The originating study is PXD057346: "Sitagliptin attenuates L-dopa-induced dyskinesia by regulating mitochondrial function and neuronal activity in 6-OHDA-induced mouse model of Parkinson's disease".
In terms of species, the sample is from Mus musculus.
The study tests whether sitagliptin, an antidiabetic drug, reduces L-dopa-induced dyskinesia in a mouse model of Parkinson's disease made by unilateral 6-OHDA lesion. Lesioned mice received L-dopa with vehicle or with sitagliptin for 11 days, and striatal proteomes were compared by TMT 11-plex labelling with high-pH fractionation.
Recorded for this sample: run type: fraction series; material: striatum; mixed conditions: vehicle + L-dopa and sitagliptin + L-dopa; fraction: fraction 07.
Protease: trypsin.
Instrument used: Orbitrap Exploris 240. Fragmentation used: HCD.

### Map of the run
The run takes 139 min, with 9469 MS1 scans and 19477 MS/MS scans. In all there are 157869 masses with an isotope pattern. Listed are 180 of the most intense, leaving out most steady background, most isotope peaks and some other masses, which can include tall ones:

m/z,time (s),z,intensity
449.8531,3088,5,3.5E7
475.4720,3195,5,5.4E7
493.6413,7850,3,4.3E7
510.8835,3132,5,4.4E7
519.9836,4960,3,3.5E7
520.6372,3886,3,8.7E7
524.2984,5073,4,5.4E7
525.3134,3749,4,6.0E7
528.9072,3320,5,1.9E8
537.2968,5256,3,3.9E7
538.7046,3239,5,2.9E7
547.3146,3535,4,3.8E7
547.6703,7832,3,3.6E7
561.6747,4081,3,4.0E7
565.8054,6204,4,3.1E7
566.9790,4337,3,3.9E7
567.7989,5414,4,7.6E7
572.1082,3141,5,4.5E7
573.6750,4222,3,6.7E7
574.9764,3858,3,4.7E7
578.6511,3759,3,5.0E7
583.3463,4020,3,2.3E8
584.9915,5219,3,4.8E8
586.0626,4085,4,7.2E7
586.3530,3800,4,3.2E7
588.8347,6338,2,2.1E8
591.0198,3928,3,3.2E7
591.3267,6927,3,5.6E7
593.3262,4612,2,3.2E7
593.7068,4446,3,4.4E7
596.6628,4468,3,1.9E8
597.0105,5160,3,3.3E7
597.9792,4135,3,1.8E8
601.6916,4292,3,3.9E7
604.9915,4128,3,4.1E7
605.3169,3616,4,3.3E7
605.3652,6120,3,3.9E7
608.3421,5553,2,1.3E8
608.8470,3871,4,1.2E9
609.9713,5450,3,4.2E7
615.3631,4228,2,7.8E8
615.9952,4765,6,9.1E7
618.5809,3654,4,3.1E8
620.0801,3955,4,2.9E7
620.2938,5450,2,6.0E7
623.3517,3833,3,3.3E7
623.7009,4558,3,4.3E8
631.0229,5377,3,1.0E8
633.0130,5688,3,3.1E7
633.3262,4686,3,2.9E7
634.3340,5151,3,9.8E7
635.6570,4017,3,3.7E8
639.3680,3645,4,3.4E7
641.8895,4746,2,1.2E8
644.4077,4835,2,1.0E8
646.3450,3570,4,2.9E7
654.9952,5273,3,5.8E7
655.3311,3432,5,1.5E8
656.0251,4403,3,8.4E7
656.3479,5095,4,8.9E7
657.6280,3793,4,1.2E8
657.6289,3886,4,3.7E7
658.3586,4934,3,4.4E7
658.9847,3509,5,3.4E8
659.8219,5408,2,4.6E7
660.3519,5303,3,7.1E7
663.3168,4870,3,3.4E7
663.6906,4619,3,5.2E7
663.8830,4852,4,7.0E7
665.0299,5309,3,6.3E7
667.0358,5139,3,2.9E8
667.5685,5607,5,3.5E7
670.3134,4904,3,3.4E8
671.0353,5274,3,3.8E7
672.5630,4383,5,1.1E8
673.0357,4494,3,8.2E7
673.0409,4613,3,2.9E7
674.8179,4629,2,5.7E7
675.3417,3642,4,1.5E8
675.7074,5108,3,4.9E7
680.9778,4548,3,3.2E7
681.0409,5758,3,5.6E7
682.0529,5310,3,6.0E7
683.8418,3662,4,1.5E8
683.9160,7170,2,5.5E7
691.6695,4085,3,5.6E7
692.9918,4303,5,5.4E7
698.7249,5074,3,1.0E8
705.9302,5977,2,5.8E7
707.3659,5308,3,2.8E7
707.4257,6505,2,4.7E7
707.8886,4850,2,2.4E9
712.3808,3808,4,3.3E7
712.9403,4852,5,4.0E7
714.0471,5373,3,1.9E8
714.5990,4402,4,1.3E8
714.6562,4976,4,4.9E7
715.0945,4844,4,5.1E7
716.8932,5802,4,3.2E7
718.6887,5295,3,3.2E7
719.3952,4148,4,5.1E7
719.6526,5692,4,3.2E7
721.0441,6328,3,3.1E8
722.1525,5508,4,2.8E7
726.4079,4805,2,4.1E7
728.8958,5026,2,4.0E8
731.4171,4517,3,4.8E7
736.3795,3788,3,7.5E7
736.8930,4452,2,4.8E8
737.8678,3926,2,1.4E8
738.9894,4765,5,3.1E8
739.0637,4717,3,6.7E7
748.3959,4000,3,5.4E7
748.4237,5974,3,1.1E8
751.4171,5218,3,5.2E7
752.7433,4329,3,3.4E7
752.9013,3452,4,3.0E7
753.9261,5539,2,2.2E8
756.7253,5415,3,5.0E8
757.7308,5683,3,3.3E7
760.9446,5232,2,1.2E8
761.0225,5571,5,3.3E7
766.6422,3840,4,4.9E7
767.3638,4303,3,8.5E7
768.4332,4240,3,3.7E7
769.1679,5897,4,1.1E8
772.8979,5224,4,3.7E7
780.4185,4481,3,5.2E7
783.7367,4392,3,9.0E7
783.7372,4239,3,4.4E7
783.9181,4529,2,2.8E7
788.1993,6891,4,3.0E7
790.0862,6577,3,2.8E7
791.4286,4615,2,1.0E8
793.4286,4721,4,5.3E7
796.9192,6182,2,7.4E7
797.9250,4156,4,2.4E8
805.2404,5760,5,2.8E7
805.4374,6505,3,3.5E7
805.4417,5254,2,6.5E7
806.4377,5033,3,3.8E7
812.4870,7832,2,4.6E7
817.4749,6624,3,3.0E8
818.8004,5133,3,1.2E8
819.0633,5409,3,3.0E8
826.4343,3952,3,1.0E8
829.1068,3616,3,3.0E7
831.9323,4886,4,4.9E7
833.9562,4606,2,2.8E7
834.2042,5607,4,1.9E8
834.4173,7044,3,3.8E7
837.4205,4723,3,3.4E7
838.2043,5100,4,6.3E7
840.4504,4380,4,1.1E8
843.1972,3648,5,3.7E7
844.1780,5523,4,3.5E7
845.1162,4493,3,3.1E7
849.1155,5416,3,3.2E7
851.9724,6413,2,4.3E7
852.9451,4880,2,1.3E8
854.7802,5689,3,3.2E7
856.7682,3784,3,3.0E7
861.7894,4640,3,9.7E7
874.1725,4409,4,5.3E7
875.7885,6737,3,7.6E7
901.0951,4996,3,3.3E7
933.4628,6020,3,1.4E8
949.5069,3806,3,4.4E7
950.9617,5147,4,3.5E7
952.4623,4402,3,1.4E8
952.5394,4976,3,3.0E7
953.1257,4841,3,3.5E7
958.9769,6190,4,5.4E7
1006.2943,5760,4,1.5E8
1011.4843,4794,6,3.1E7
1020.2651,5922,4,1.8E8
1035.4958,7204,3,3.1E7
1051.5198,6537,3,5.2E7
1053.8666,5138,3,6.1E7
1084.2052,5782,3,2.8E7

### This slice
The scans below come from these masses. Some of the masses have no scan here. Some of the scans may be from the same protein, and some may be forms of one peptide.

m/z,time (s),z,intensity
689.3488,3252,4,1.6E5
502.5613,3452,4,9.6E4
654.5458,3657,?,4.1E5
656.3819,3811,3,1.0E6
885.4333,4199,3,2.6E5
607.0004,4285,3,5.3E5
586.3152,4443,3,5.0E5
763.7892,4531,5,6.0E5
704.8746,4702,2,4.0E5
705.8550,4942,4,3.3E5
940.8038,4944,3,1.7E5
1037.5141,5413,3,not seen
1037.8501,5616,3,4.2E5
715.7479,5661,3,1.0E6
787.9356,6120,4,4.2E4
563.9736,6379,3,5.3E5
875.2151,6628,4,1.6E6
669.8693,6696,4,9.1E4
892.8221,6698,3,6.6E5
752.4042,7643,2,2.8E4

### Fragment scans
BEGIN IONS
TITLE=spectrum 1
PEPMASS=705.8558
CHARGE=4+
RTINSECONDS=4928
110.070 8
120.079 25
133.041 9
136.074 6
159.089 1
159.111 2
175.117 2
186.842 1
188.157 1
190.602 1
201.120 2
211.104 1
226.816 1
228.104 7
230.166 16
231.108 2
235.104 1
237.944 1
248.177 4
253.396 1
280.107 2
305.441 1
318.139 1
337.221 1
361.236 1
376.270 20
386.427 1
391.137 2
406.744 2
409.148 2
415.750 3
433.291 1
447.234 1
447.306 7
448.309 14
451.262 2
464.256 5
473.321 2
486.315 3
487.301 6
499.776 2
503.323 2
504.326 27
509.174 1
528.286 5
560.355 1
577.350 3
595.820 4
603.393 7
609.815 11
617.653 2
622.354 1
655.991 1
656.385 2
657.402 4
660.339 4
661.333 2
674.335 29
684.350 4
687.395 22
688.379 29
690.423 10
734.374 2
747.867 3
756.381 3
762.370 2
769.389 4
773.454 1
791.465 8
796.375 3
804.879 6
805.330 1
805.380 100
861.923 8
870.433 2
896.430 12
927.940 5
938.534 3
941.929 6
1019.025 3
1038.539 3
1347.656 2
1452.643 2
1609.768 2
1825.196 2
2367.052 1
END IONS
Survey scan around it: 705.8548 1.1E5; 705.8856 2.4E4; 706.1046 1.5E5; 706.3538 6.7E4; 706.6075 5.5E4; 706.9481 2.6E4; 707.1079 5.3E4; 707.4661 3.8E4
Interpreted peaks:
120.079 → imm. F
133.041 → imm. C(cam)
136.074 → imm. Y
230.166 → whole tag
376.270 → y1+
391.137 → int C[Carbamidomethyl]FT-H2O
406.744 → b6++
409.148 → int C[Carbamidomethyl]FT
464.256 → b7++
486.315 → y2-H2O+
487.301 → y2-NH3+
499.776 → b8++
504.326 → y2+
528.286 → b9++
603.393 → y3+
609.815 → b10++
656.385 → b5+
674.335 → b11++
690.423 → y4+
747.867 → b12++
773.454 → y5-H2O+
791.465 → y5+
796.375 → b13-H2O++
805.380 → b13++
861.923 → b14++
938.534 → y6+
941.929 → b15++
1038.539 → b9-NH3+
1347.656 → b11+
1609.768 → b13+
Sequences that fit: {"[TMT6plex]-GGQALRDAGYEFDIC[Carbamidomethyl]FTSVQK[TMT6plex]": "99%"}
From: Phosphoglycerate mutase 1 (Pgam1, Q9DBJ1)

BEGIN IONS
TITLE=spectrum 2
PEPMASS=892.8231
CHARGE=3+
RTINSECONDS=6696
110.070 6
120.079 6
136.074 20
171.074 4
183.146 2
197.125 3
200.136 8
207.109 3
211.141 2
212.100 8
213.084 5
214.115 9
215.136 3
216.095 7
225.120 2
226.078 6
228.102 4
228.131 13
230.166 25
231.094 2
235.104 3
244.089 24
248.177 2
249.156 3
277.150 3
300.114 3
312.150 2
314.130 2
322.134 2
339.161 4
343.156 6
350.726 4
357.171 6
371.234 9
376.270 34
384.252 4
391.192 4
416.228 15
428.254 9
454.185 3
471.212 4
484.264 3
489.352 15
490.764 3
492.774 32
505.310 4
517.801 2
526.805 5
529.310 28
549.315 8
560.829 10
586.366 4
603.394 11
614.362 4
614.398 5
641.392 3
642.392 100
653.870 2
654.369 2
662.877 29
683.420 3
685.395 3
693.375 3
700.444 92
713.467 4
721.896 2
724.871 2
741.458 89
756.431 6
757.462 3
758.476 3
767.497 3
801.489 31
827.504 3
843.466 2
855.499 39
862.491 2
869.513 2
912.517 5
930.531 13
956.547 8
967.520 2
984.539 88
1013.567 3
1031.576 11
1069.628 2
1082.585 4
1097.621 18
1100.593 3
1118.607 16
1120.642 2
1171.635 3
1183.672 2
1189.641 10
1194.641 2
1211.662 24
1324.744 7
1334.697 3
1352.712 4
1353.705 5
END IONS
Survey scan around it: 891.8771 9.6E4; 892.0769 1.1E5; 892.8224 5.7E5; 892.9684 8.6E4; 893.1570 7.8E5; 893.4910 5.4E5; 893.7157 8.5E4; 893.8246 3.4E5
Interpreted peaks:
136.074 → imm. Y
200.136 → int IN-CO
207.109 → int YA-CO
212.100 → int PN
213.084 → int TE-H2O
214.115 → int VN
216.095 → int NE-CO
226.078 → int NE-H2O
228.131 → int IN
230.166 → whole tag
231.094 → int TE
235.104 → int YA
244.089 → int NE
249.156 → int LY-CO
277.150 → int LY
322.134 → int YAS
339.161 → int NEI-H2O
343.156 → int VNE
350.726 → y4++
357.171 → int NEI
376.270 → y1+
391.192 → int NLY
416.228 → b2+
471.212 → int NEIN
489.352 → y2+
529.310 → b3+
586.366 → y3-NH3+
603.394 → y3+
614.398 → a4+
642.392 → b4+
683.420 → y4-NH3+
700.444 → y4+
713.467 → a5+
741.458 → b5+
801.489 → y5+
827.504 → a6+
855.499 → b6+
912.517 → y6-H2O+
930.531 → y6+
956.547 → a7+
967.520 → b7-NH3+
984.539 → b7+
1013.567 → y7-H2O+
1031.576 → y7+
1069.628 → a8+
1097.621 → b8+
1100.593 → y8-H2O+
1118.607 → y8+
1171.635 → y9-H2O+
1183.672 → a9+
1189.641 → y9+
1194.641 → b9-NH3+
1211.662 → b9+
1324.744 → b10+
1334.697 → y10-H2O+
1352.712 → y10+
1353.705 → y10+ iso1
Sequences that fit: {"[TMT6plex]-ADLLVNEINLYASTETPNLK[TMT6plex]": "99%"}
From: CBY1-interacting BAR domain-containing protein 1 (Cibar1, Q8BP22)

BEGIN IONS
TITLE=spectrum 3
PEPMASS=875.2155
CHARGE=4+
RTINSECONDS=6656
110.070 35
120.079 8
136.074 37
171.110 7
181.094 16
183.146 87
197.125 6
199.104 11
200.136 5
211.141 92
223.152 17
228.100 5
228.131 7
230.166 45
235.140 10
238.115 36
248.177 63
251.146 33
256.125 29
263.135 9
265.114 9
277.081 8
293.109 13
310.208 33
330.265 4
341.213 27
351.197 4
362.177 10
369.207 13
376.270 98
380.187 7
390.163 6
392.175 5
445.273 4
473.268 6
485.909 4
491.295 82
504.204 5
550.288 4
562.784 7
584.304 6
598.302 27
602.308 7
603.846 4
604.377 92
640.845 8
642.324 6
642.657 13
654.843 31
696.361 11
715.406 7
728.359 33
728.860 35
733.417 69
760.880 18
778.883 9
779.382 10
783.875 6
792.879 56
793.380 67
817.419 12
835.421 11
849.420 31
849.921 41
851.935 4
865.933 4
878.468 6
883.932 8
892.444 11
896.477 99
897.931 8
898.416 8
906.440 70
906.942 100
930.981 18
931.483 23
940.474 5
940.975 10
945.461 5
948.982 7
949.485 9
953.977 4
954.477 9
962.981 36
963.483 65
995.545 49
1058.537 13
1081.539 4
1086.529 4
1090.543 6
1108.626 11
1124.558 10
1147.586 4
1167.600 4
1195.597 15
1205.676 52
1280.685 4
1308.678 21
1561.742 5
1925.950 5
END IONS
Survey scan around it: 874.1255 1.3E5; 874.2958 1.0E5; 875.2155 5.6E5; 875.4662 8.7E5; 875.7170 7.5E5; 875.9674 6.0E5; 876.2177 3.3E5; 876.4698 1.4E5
Interpreted peaks:
110.070 → imm. H
136.074 → imm. Y
171.110 → int GL
181.094 → int PT-H2O
183.146 → int LP-CO
199.104 → int PT
200.136 → int LN-CO
211.141 → int LP
228.131 → int LN
230.166 → whole tag
235.140 → int VY-CO
238.115 → int PTG-H2O
256.125 → int PTG
263.135 → int VY
265.114 → int YE-CO
277.081 → int M[Oxidation]E
293.109 → int YE
310.208 → int PIV
341.213 → int LNL
369.207 → int LPTG
376.270 → y1+
390.163 → int IM[Oxidation]E
392.175 → int VYE
473.268 → int PIVY
491.295 → y2+
504.204 → int M[Oxidation]ELN
562.784 → b8++
598.302 → b9++
602.308 → int PIVYE
604.377 → y3+
654.843 → b10++
715.406 → y4-H2O+
728.359 → b11++
728.860 → b11++ iso1
733.417 → y4+
783.875 → b12-H2O++
792.879 → b12++
793.380 → b12++ iso1
849.420 → b13++
849.921 → b13++ iso1
878.468 → y5-H2O+
896.477 → y5+
897.931 → b14-NH3++
906.440 → b14++
906.942 → b14++ iso1
953.977 → b15-H2O++
954.477 → b15-NH3++
962.981 → b15++
963.483 → b15++ iso1
995.545 → y6+
1081.539 → b18-H2O++
1090.543 → b18++
1108.626 → y7+
1124.558 → b8+
1167.600 → a9+
1195.597 → b9+
1205.676 → y8+
1280.685 → a10+
1308.678 → b10+
Sequences that fit: {"[TMT6plex]-HLEGLSEEAIM[Oxidation]ELNLPTGIPIVYELDK[TMT6plex]": "99%"}
From: Phosphoglycerate mutase 1 (Pgam1, Q9DBJ1)

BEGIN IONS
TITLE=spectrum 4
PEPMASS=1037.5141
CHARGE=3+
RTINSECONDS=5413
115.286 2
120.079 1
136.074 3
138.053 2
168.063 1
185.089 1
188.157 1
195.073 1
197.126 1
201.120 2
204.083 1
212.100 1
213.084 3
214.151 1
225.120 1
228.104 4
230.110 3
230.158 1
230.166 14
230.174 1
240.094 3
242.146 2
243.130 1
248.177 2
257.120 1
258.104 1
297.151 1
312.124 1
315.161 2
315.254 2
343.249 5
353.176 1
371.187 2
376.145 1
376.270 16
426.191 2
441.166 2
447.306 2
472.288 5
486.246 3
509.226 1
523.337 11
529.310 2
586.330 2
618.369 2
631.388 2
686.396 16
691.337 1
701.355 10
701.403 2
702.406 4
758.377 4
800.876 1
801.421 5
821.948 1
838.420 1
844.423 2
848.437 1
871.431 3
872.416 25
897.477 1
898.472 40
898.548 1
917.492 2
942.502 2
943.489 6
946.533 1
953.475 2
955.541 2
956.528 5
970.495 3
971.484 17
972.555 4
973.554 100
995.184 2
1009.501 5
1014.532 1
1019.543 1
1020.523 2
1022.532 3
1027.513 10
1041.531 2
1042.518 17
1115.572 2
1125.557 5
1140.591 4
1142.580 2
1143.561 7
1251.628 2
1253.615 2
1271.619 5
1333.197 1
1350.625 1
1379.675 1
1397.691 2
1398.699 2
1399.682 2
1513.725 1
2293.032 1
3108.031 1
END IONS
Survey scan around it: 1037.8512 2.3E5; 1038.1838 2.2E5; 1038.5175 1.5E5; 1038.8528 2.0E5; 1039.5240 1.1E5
Interpreted peaks:
120.079 → imm. F
136.074 → imm. Y
185.089 → int PD-CO
201.120 → int SL
212.100 → int TQ-H2O
213.084 → int PD
214.151 → int QL-CO
225.120 → int LE-H2O
230.110 → int TQ
230.166 → whole tag
240.094 → int EQ-H2O
242.146 → int QL
243.130 → int LE
257.120 → int QQ
258.104 → int EQ
297.151 → int NSL-H2O
315.161 → int NSL
315.254 → a1+
343.249 → b1+
353.176 → int LEQ-H2O
371.187 → int LEQ
376.145 → int PDY
376.270 → y1+
472.288 → b2+
523.337 → y2+
529.310 → b3+
586.330 → b4+
686.396 → y3+
701.355 → b5+
758.377 → b6+
801.421 → y4+
844.423 → a7+
872.416 → b7+
898.472 → y5+
943.489 → a8+
953.475 → b8-H2O+
971.484 → b8+
1009.501 → y6-H2O+
1014.532 → a9+
1027.513 → y6+
1042.518 → b9+
1115.572 → a10+
1125.557 → b10-H2O+
1140.591 → y7+
1143.561 → b10+
1251.628 → y8-NH3+
1253.615 → b11-H2O+
1271.619 → b11+
1379.675 → y9-H2O+
1397.691 → y9+
1398.699 → y9+ iso1
1399.682 → b12+
1513.725 → b13+
Sequences that fit: {"[TMT6plex]-IEGGN[Deamidated]GNVATQQNSLEQLEPDYFK[TMT6plex]": "99%"}
From: Receptor-binding cancer antigen expressed on SiSo cells (Ebag9, Q9D0V7)

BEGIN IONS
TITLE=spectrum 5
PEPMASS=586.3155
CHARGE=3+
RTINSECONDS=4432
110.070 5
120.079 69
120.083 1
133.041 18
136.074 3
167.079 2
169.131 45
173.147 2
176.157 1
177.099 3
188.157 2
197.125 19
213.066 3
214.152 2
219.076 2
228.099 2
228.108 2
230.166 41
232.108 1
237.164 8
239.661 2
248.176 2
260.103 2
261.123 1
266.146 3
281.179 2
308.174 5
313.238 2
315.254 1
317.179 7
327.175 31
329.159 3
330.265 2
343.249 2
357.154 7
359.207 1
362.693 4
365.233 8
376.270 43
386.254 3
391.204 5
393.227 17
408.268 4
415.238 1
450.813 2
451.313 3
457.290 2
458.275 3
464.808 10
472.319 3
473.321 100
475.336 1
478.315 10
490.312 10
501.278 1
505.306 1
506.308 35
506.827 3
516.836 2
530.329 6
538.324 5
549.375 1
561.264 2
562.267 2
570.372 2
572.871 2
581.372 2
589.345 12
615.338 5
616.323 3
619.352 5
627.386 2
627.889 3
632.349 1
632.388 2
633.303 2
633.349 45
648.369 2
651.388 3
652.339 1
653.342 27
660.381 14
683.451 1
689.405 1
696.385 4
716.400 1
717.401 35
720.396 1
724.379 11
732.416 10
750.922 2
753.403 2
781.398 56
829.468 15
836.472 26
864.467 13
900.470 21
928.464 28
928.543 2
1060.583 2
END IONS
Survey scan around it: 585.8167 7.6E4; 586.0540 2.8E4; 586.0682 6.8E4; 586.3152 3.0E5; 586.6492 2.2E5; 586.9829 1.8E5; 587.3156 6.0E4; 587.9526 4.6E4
Interpreted peaks:
120.079 → imm. F
133.041 → imm. C(cam)
136.074 → imm. Y
169.131 → int PV-CO
197.125 → int PV
219.076 → int M[Oxidation]A
230.166 → whole tag
232.108 → int VC[Carbamidomethyl]-CO
237.164 → y2++
260.103 → int VC[Carbamidomethyl]
261.123 → int IM[Oxidation]
317.179 → y3++
357.154 → int PVC[Carbamidomethyl]
365.233 → a1+
376.270 → y1+
393.227 → b1+
415.238 → y5++
473.321 → y2+
478.315 → a2+
506.308 → b2+
589.345 → b3-CH4SO+
615.338 → y3-H2O+
616.323 → y3-NH3+
633.349 → y3+
653.342 → b3+
660.381 → b4-CH4SO+
696.385 → a4+
717.401 → b5-CH4SO+
724.379 → b4+
732.416 → y4+
753.403 → a5+
781.398 → b5+
829.468 → y5+
864.467 → b6-CH4SO+
900.470 → a6+
928.464 → b6+
1060.583 → b8-CH4SO+
Sequences that fit: {"[TMT6plex]-YIM[Oxidation]AGFPVC[Carbamidomethyl]PK[TMT6plex]": "99%"}
From: 2',5'-phosphodiesterase 12 (Pde12, Q3TIU4)

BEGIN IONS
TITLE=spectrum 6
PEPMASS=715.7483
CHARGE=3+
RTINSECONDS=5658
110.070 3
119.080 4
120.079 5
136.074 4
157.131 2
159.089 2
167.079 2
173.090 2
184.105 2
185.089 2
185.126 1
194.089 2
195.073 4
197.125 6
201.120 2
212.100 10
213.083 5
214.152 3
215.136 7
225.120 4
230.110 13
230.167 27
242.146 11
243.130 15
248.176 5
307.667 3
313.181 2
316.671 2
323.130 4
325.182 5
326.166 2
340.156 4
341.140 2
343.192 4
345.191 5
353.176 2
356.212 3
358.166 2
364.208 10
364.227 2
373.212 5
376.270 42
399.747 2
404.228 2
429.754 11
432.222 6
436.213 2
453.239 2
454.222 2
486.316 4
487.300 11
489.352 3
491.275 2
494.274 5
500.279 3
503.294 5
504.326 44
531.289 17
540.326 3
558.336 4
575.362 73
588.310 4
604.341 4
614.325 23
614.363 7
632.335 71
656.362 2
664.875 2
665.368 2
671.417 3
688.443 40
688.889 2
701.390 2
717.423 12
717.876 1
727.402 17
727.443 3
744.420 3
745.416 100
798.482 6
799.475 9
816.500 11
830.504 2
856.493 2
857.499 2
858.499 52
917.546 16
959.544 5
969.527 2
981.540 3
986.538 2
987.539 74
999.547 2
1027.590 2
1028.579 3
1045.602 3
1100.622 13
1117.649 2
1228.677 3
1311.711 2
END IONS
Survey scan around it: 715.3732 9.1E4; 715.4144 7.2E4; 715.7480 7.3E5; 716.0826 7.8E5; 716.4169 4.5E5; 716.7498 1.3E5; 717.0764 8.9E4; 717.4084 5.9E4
Interpreted peaks:
157.131 → int LA-CO
185.126 → int LA
197.125 → int TI-H2O
201.120 → int VT
212.100 → int QT-H2O
214.152 → int LQ-CO
215.136 → int TI
225.120 → int LE-H2O
230.110 → int QT
230.167 → whole tag
242.146 → int LQ
243.130 → int LE
313.181 → int QLA
325.182 → int LQT-H2O
340.156 → int QTQ-H2O
343.192 → int LQT
345.191 → b1+
356.212 → int ILE
358.166 → int QTQ
376.270 → y1+
404.228 → a2+
432.222 → b2+
486.316 → y2-H2O+
487.300 → y2-NH3+
503.294 → a3+
504.326 → y2+
531.289 → b3+
558.336 → y3-NH3+
575.362 → y3+
604.341 → a4+
614.325 → b4-H2O+
632.335 → b4+
671.417 → y4-NH3+
688.443 → y4+
717.423 → a5+
727.402 → b5-H2O+
745.416 → b5+
799.475 → y5-NH3+
816.500 → y5+
830.504 → a6+
857.499 → y13++
858.499 → b6+
917.546 → y6+
959.544 → a7+
969.527 → b7-H2O+
987.539 → b7+
1027.590 → y7-H2O+
1028.579 → y7-NH3+
1045.602 → y7+
1100.622 → b8+
1228.677 → b9+
1311.711 → b10-H2O+
Sequences that fit: {"[TMT6plex]-DSVTILELQTQLAQK[TMT6plex]": "99%"}
From: Golgin subfamily A member 4 (Golga4, Q91VW5)

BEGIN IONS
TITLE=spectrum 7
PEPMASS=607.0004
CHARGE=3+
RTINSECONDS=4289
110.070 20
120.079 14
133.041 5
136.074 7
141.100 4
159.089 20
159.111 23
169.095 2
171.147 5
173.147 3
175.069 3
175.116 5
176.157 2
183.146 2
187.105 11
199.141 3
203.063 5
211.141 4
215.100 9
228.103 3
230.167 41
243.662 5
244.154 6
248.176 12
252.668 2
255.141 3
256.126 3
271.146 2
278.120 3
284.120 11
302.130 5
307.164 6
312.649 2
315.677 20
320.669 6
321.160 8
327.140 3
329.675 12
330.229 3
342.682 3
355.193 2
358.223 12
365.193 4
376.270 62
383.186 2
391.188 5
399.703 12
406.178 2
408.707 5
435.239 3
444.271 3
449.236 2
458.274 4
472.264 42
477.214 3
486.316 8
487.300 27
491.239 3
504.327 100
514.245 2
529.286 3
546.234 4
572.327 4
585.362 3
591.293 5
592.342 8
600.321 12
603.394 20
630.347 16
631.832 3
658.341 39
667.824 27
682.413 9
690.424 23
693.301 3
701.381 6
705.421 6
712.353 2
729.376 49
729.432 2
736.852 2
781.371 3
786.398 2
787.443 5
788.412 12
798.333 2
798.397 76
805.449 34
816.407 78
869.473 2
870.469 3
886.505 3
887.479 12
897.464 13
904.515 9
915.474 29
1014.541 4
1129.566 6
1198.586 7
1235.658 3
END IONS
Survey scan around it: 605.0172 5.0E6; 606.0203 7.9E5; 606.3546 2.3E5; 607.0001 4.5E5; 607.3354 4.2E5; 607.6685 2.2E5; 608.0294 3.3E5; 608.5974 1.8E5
Interpreted peaks:
159.089 → imm. W
159.111 → int SV-CO
169.095 → int SV-H2O
171.147 → int VV-CO
175.069 → int DS-CO
187.105 → int SV
199.141 → int VV
203.063 → int DS
215.100 → int VD
230.167 → whole tag
244.154 → y2-NH3++
252.668 → y2++
284.120 → int VDS-H2O
302.130 → int VDS
330.229 → a1+
358.223 → b1+
376.270 → y1+
444.271 → a2+
472.264 → b2+
486.316 → y2-H2O+
487.300 → y2-NH3+
504.327 → y2+
572.327 → y9-H2O++
603.394 → y3+
630.347 → a3+
658.341 → b3+
690.424 → y4+
701.381 → a4+
712.353 → b4-NH3+
729.376 → b4+
787.443 → y5-H2O+
788.412 → a5+
798.397 → b5-H2O+
805.449 → y5+
816.407 → b5+
886.505 → y6-H2O+
887.479 → a6+
897.464 → b6-H2O+
904.515 → y6+
915.474 → b6+
1014.541 → b7+
1129.566 → b8+
1198.586 → b9-H2O+
Sequences that fit: {"[TMT6plex]-QNWASVVDSVQK[TMT6plex]": "99%"}
From: Golgin subfamily A member 4 (Golga4, Q91VW5)

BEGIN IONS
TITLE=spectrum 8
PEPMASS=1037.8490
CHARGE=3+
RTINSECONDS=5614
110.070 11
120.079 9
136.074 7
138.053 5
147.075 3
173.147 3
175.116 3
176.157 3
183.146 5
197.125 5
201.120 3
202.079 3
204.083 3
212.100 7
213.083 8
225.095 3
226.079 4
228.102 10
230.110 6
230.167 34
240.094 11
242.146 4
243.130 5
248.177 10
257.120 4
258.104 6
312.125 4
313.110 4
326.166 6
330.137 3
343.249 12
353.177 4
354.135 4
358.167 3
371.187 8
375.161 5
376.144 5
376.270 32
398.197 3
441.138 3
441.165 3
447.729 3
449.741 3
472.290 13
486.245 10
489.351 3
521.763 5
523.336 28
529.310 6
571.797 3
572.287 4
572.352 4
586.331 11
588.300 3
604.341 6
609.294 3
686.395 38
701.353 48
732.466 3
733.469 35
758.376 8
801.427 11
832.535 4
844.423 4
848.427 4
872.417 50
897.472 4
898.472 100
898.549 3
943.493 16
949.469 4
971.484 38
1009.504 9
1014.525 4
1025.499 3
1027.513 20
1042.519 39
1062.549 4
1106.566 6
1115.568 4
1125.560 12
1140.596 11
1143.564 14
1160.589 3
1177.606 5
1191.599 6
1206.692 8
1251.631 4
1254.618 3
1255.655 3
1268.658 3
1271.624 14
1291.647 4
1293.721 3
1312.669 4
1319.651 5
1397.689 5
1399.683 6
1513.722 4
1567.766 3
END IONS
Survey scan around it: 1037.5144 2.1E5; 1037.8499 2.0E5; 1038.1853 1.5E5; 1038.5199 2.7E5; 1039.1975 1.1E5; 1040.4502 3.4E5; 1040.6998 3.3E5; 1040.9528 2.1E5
Interpreted peaks:
120.079 → imm. F
136.074 → imm. Y
201.120 → int SL
202.079 → int NS
212.100 → int TQ-H2O
213.083 → int PD
230.110 → int TQ
230.167 → whole tag
240.094 → int EQ-H2O
242.146 → int QL
243.130 → int LE
257.120 → int QQ
258.104 → int EQ
312.125 → int QNS-H2O
330.137 → int QNS
343.249 → b1+
353.177 → int LEQ-H2O
358.167 → int TQQ
371.187 → int LEQ
376.144 → int PDY
376.270 → y1+
449.741 → y5++
472.290 → b2+
523.336 → y2+
529.310 → b3+
586.331 → b4+
686.395 → y3+
701.353 → b5+
758.376 → b6+
801.427 → y4+
844.423 → a7+
872.417 → b7+
898.472 → y5+
943.493 → a8+
971.484 → b8+
1009.504 → y6-H2O+
1014.525 → a9+
1025.499 → b9-NH3+
1027.513 → y6+
1042.519 → b9+
1115.568 → a10+
1125.560 → b10-H2O+
1140.596 → y7+
1143.564 → b10+
1251.631 → y8-NH3+
1268.658 → y8+
1271.624 → b11+
1397.689 → y9+
1399.683 → b12+
1513.722 → b13+
Sequences that fit: {"[TMT6plex]-IEGGN[Deamidated]GNVATQQNSLEQLEPDYFK[TMT6plex] via the M+1 peak": "90%"}
From: Receptor-binding cancer antigen expressed on SiSo cells (Ebag9, Q9D0V7)

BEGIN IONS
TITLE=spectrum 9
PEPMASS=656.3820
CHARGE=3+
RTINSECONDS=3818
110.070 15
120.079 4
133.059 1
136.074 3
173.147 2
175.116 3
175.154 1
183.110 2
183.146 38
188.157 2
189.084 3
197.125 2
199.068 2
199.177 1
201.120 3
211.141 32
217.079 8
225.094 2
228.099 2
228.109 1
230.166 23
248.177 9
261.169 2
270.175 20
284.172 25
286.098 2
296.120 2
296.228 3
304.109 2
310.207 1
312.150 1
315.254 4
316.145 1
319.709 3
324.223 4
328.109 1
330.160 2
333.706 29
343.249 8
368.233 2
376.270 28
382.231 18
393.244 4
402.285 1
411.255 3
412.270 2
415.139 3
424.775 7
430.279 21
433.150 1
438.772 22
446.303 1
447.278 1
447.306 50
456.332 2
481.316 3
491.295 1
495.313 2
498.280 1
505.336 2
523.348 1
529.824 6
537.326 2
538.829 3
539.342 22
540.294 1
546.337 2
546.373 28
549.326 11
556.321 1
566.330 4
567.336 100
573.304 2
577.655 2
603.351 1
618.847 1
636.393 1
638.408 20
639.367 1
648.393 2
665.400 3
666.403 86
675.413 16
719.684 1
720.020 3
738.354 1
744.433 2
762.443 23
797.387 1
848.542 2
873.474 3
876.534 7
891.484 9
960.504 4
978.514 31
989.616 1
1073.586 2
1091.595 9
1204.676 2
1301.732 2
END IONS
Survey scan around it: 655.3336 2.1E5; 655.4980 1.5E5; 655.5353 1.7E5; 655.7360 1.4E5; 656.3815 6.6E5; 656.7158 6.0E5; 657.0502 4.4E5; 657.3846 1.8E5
Interpreted peaks:
110.070 → imm. H
183.110 → int IS-H2O
183.146 → int PL-CO
189.084 → int SE-CO
197.125 → int VP
199.068 → int SE-H2O
201.120 → int IS
211.141 → int PL
217.079 → int SE
225.094 → int SH
230.166 → whole tag
284.172 → b3++
286.098 → int SES-H2O
304.109 → int SES
310.207 → int VPL
312.150 → int ISE-H2O
315.254 → a1+
316.145 → int SEV
324.223 → int PLI
330.160 → int ISE
333.706 → b4++
343.249 → b1+
376.270 → y1+
382.231 → b5++
402.285 → a2+
411.255 → int PLIS
412.270 → b2-H2O+
430.279 → b2+
433.150 → int SESE
438.772 → b6++
447.306 → y2+
495.313 → b7++
529.824 → b8-H2O++
538.829 → b8++
539.342 → a3+
540.294 → int PLISE
546.373 → y3+
549.326 → b3-H2O+
567.336 → b3+
603.351 → b9++
638.408 → a4+
648.393 → b4-H2O+
666.403 → b4+
675.413 → y4+
744.433 → y5-H2O+
762.443 → y5+
848.542 → a6+
873.474 → y6-H2O+
876.534 → b6+
891.484 → y6+
960.504 → y7-H2O+
978.514 → y7+
989.616 → b7+
1073.586 → y8-H2O+
1091.595 → y8+
1204.676 → y9+
1301.732 → y10+
Sequences that fit: {"[TMT6plex]-LSHVPLISESEVAK[TMT6plex]": "99%"}
From: F-box only protein 38 (Fbxo38, Q8BMI0)

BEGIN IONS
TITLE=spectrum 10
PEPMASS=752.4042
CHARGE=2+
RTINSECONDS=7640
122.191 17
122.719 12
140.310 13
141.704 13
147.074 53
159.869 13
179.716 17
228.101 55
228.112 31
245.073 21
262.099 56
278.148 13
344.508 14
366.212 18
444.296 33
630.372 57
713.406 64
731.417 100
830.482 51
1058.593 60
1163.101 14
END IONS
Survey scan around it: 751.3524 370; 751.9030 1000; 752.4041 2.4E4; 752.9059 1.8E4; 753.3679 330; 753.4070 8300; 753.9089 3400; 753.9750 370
Interpreted peaks:
147.074 → y1+
245.073 → y2-NH3+
262.099 → y2+
444.296 → b2+
630.372 → b3+
713.406 → b4-H2O+
731.417 → b4+
830.482 → b5+
1058.593 → b7+
Sequences that fit: {"[TMT6plex]-TLWTVLDAIDQ": "99%"}
From: Phosphoglycerate mutase 1 (Pgam1, Q9DBJ1)

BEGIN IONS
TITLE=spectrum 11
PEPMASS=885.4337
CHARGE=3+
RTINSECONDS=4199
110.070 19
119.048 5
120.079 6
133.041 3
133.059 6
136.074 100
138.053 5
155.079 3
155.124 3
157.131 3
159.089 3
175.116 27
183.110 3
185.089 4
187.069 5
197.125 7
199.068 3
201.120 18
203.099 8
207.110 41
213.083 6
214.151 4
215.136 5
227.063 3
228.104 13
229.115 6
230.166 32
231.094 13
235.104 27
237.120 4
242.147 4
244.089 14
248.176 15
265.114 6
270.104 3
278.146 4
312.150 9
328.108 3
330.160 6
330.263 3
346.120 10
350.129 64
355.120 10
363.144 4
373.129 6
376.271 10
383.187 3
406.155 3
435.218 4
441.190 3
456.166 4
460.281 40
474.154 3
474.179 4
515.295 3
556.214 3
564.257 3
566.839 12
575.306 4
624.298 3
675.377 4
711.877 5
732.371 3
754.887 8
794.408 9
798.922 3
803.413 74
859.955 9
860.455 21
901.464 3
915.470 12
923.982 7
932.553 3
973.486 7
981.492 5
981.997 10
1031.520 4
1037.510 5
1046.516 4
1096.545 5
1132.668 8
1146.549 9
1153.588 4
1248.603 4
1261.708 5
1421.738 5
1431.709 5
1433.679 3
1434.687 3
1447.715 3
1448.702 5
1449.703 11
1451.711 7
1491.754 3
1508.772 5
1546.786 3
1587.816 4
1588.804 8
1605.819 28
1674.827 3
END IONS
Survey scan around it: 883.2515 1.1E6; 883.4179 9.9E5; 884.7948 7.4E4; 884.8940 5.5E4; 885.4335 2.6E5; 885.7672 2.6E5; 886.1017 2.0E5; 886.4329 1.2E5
Interpreted peaks:
133.041 → imm. C(cam)
136.074 → imm. Y
175.116 → y1+
183.110 → int SL-H2O
185.089 → int PS
187.069 → int AD
197.125 → int LT-H2O
201.120 → int SL
203.099 → int TE-CO
207.110 → a2+
213.083 → int TE-H2O
214.151 → int QL-CO
215.136 → int LT
229.115 → int DL
230.166 → whole tag
231.094 → int TE
235.104 → b2+
242.147 → int QL
244.089 → int DQ
312.150 → int DLT-H2O
328.108 → int TED-H2O
330.160 → int DLT
346.120 → int TED
350.129 → b3+
355.120 → int EDQ-H2O
373.129 → int EDQ
460.281 → y4+
474.154 → int PSC[Carbamidomethyl]E
474.179 → int TEDQ
564.257 → b5+
566.839 → y8++
575.306 → y5+
754.887 → y11++
794.408 → y12-H2O++
803.413 → y12++
859.955 → y13++
915.470 → y14-NH3++
923.982 → y14++
932.553 → y6+
981.492 → y15++
981.997 → y15++ iso1
1037.510 → y16-NH3++
1096.545 → y17++
1132.668 → y8+
1261.708 → y9+
1421.738 → y10+
1491.754 → y11-NH3+
1508.772 → y11+
1587.816 → y12-H2O+
1588.804 → y12-NH3+
1605.819 → y12+
Sequences that fit: {"YADLTEDQLPSC[Carbamidomethyl]ESLK[TMT6plex]DTIAR": "99%"}
From: Phosphoglycerate mutase 1 (Pgam1, Q9DBJ1)

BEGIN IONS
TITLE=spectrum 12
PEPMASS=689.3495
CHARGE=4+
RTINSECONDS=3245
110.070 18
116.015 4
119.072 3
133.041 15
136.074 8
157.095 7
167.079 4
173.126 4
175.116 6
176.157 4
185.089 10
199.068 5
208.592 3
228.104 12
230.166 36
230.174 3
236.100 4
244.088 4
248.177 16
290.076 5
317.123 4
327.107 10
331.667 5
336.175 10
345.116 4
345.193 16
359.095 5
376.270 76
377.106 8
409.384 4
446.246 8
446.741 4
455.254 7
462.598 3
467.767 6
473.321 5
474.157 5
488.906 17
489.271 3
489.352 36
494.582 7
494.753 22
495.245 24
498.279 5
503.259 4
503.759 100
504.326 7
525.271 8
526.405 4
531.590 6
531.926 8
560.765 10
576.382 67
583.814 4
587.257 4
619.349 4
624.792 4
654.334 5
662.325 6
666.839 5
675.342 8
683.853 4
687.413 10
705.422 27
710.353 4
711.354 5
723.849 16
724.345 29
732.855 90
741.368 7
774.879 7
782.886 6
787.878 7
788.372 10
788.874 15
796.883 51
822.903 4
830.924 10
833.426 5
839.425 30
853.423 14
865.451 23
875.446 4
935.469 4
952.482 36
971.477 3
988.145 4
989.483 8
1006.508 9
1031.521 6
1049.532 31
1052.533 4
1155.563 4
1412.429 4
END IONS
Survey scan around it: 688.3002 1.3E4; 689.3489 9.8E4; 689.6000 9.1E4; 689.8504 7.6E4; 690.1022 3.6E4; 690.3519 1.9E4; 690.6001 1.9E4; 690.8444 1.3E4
Interpreted peaks:
133.041 → imm. C(cam)
136.074 → imm. Y
157.095 → int PS-CO
167.079 → int PS-H2O
185.089 → int PS
230.166 → whole tag
244.088 → int DQ
290.076 → int C[Carbamidomethyl]E
327.107 → int PSC[Carbamidomethyl]-H2O
336.175 → b6+++
345.116 → int PSC[Carbamidomethyl]
345.193 → b1+
359.095 → int SC[Carbamidomethyl]E-H2O
376.270 → y1+
377.106 → int SC[Carbamidomethyl]E
446.246 → b5++
474.157 → int PSC[Carbamidomethyl]E
488.906 → b10+++
489.352 → y2+
494.753 → b6-H2O++
495.245 → b6-NH3++
503.759 → b6++
525.271 → y7++
531.590 → b11+++
531.926 → b11+++ iso1
576.382 → y3+
675.342 → b9++
687.413 → y4-H2O+
705.422 → y4+
723.849 → b10-H2O++
724.345 → b10-NH3++
732.855 → b10++
787.878 → b11-H2O++
788.372 → b11-NH3++
788.874 → b11-NH3++ iso1
796.883 → b11++
853.423 → b12++
865.451 → y5+
952.482 → y6+
989.483 → b6-NH3+
1006.508 → b6+
1031.521 → y7-H2O+
1049.532 → y7+
Sequences that fit: {"[TMT6plex]-DRRYADLTEDQLPSC[Carbamidomethyl]ESLK[TMT6plex]": "99%"}
From: Phosphoglycerate mutase 1 (Pgam1, Q9DBJ1)

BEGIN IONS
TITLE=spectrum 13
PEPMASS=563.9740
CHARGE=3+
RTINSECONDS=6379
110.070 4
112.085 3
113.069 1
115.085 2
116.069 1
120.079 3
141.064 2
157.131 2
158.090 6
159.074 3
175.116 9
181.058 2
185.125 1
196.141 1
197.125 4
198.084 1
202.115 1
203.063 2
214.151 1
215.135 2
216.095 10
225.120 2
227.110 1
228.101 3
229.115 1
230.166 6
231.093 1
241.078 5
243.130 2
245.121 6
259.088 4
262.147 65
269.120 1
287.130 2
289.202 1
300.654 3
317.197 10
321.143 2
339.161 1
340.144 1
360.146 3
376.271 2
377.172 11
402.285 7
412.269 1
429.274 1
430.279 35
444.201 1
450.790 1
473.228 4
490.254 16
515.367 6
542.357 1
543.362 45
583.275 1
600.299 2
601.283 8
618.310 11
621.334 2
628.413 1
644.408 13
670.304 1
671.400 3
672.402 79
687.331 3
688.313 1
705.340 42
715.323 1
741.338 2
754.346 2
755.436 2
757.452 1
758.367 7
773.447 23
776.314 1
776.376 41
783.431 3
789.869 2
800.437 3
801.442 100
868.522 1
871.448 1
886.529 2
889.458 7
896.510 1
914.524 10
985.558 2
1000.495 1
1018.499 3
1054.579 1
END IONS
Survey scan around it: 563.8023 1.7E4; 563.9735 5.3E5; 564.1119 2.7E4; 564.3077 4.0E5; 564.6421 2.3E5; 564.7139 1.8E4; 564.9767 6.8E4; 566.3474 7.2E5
Interpreted peaks:
112.085 → imm. R-NH3
141.064 → int AS-H2O
157.131 → int LA-CO
158.090 → y1-NH3+
159.074 → int AS
175.116 → y1+
185.125 → int LA
198.084 → int SQ-H2O
203.063 → int DS
215.135 → int LE-CO
216.095 → int SQ
225.120 → int LE-H2O
229.115 → int LD
230.166 → whole tag
231.093 → int EE-CO
241.078 → int EE-H2O
243.130 → int LE
245.121 → y2-NH3+
259.088 → int EE
262.147 → y2+
269.120 → int ASQ-H2O
287.130 → int ASQ
289.202 → a1+
300.654 → y5-H2O++
317.197 → b1+
360.146 → y3-NH3+
377.172 → y3+
402.285 → a2+
412.269 → b2-H2O+
430.279 → b2+
444.201 → int SQLD
473.228 → y4-NH3+
490.254 → y4+
515.367 → a3+
543.362 → b3+
600.299 → y5-H2O+
601.283 → y5-NH3+
618.310 → y5+
644.408 → a4+
672.402 → b4+
687.331 → y6-H2O+
688.313 → y6-NH3+
705.340 → y6+
758.367 → y7-H2O+
773.447 → a5+
776.376 → y7+
783.431 → b5-H2O+
801.442 → b5+
871.448 → y8-H2O+
886.529 → a6+
889.458 → y8+
896.510 → b6-H2O+
914.524 → b6+
985.558 → b7+
1000.495 → y9-H2O+
1018.499 → y9+
1054.579 → b8-H2O+
Sequences that fit: {"[TMT6plex]-SLLEELASQLDSR": "99%"}
From: Golgin subfamily A member 4 (Golga4, Q91VW5)

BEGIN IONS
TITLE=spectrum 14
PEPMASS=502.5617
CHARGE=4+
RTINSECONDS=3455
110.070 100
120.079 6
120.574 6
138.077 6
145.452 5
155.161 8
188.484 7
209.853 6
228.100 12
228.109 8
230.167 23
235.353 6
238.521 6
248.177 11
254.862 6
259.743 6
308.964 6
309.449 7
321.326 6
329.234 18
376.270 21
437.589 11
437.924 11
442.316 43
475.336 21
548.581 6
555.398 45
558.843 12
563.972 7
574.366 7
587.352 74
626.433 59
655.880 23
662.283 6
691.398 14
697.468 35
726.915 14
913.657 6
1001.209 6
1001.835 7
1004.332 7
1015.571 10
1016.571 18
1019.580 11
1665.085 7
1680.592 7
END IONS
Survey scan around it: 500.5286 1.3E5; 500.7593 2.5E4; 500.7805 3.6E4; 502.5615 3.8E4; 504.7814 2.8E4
Interpreted peaks:
110.070 → imm. H
230.167 → whole tag
329.234 → b1+
376.270 → y1+
437.589 → y10+++
437.924 → y10+++ iso1
442.316 → b2+
475.336 → y2+
555.398 → b3+
558.843 → y8++
587.352 → y9++
626.433 → b4+
655.880 → y10++
691.398 → y11++
697.468 → b5+
726.915 → y12++
Sequences that fit: {"[TMT6plex]-VLIAAHGN[Deamidated]SLRGIVK[TMT6plex]": "90%"}
From: Phosphoglycerate mutase 1 (Pgam1, Q9DBJ1) (or a close relative)

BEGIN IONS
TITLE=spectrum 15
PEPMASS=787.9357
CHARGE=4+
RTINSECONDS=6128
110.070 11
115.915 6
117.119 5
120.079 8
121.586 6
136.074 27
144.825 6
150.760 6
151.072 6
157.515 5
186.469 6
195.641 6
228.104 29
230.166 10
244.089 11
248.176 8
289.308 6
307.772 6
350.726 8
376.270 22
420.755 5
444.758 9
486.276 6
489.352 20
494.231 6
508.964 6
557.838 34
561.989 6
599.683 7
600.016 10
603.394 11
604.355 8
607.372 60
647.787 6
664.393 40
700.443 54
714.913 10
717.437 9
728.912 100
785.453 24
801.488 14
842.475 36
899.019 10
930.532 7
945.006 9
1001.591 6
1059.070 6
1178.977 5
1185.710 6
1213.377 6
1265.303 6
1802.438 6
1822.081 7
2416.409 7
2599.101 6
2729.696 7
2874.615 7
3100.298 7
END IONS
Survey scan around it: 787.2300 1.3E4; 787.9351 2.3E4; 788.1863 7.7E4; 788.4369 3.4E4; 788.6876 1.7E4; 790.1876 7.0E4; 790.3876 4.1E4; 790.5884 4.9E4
Compared with scan 2, the neutral mass is about 472.27 Da heavier. Recurring here: that scan's y1+, y2+, y3+, y4+, y4++, y5+ and y6+. Shifted by that mass: that scan's b3+ to 1001.591 (b5+ here).
Interpreted peaks:
136.074 → imm. Y
230.166 → whole tag
244.089 → int NE
350.726 → y4++
376.270 → y1+
444.758 → b4++
489.352 → y2+
557.838 → b6++
603.394 → y3+
607.372 → b7++
664.393 → b8++
700.443 → y4+
728.912 → b9++
785.453 → b10++
801.488 → y5+
842.475 → b11++
899.019 → b12++
930.532 → y6+
1001.591 → b5+
Sequences that fit: {"[TMT6plex]-DK[TMT6plex]ADLLVNEINLYASTETPNLK[TMT6plex]": "99%"}
From: CBY1-interacting BAR domain-containing protein 1 (Cibar1, Q8BP22)

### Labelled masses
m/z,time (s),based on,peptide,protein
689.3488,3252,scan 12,[TMT6plex]-DRRYADLTEDQLPSC[Carbamidomethyl]ESLK[TMT6plex],Pgam1
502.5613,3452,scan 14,[TMT6plex]-VLIAAHGN[Deamidated]SLRGIVK[TMT6plex],Pgam1 (or a close relative)
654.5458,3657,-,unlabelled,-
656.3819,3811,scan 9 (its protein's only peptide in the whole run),[TMT6plex]-LSHVPLISESEVAK[TMT6plex],Fbxo38 (rests on one peptide)
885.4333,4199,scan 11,YADLTEDQLPSC[Carbamidomethyl]ESLK[TMT6plex]DTIAR,Pgam1
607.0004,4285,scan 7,[TMT6plex]-QNWASVVDSVQK[TMT6plex],Golga4
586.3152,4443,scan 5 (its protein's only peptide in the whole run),[TMT6plex]-YIM[Oxidation]AGFPVC[Carbamidomethyl]PK[TMT6plex],Pde12 (rests on one peptide)
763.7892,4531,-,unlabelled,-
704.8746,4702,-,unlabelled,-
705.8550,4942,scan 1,[TMT6plex]-GGQALRDAGYEFDIC[Carbamidomethyl]FTSVQK[TMT6plex],Pgam1
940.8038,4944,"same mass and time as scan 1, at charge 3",[TMT6plex]-GGQALRDAGYEFDIC[Carbamidomethyl]FTSVQK[TMT6plex],Pgam1
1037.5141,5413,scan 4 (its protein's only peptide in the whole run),[TMT6plex]-IEGGN[Deamidated]GNVATQQNSLEQLEPDYFK[TMT6plex],Ebag9 (rests on one peptide)
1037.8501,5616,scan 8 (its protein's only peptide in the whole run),[TMT6plex]-IEGGN[Deamidated]GNVATQQNSLEQLEPDYFK[TMT6plex] via the M+1 peak,Ebag9 (rests on one peptide)
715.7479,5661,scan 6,[TMT6plex]-DSVTILELQTQLAQK[TMT6plex],Golga4
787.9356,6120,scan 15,[TMT6plex]-DK[TMT6plex]ADLLVNEINLYASTETPNLK[TMT6plex],Cibar1
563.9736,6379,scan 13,[TMT6plex]-SLLEELASQLDSR,Golga4
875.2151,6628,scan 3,[TMT6plex]-HLEGLSEEAIM[Oxidation]ELNLPTGIPIVYELDK[TMT6plex],Pgam1
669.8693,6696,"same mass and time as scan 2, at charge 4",[TMT6plex]-ADLLVNEINLYASTETPNLK[TMT6plex],Cibar1
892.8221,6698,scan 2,[TMT6plex]-ADLLVNEINLYASTETPNLK[TMT6plex],Cibar1
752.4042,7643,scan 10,[TMT6plex]-TLWTVLDAIDQ,Pgam1

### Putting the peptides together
- Scans 1, 3, 10, 11, 12 and 14: 6 peptides of Phosphoglycerate mutase 1 (Pgam1, Q9DBJ1). These scans cover residues 41-61, 66-76, 139-162 and 181-222 of its 254 residues. 1 of the peptides could also come from a close relative.
- Scans 2 and 15: 2 peptides of CBY1-interacting BAR domain-containing protein 1 (Cibar1, Q8BP22). These scans cover residues 46-67 of its 286 residues.
- Scans 6, 7 and 13: 3 peptides of Golgin subfamily A member 4 (Golga4, Q91VW5). These scans cover residues 1223-1235, 1840-1851 and 2111-2125 of its 2238 residues.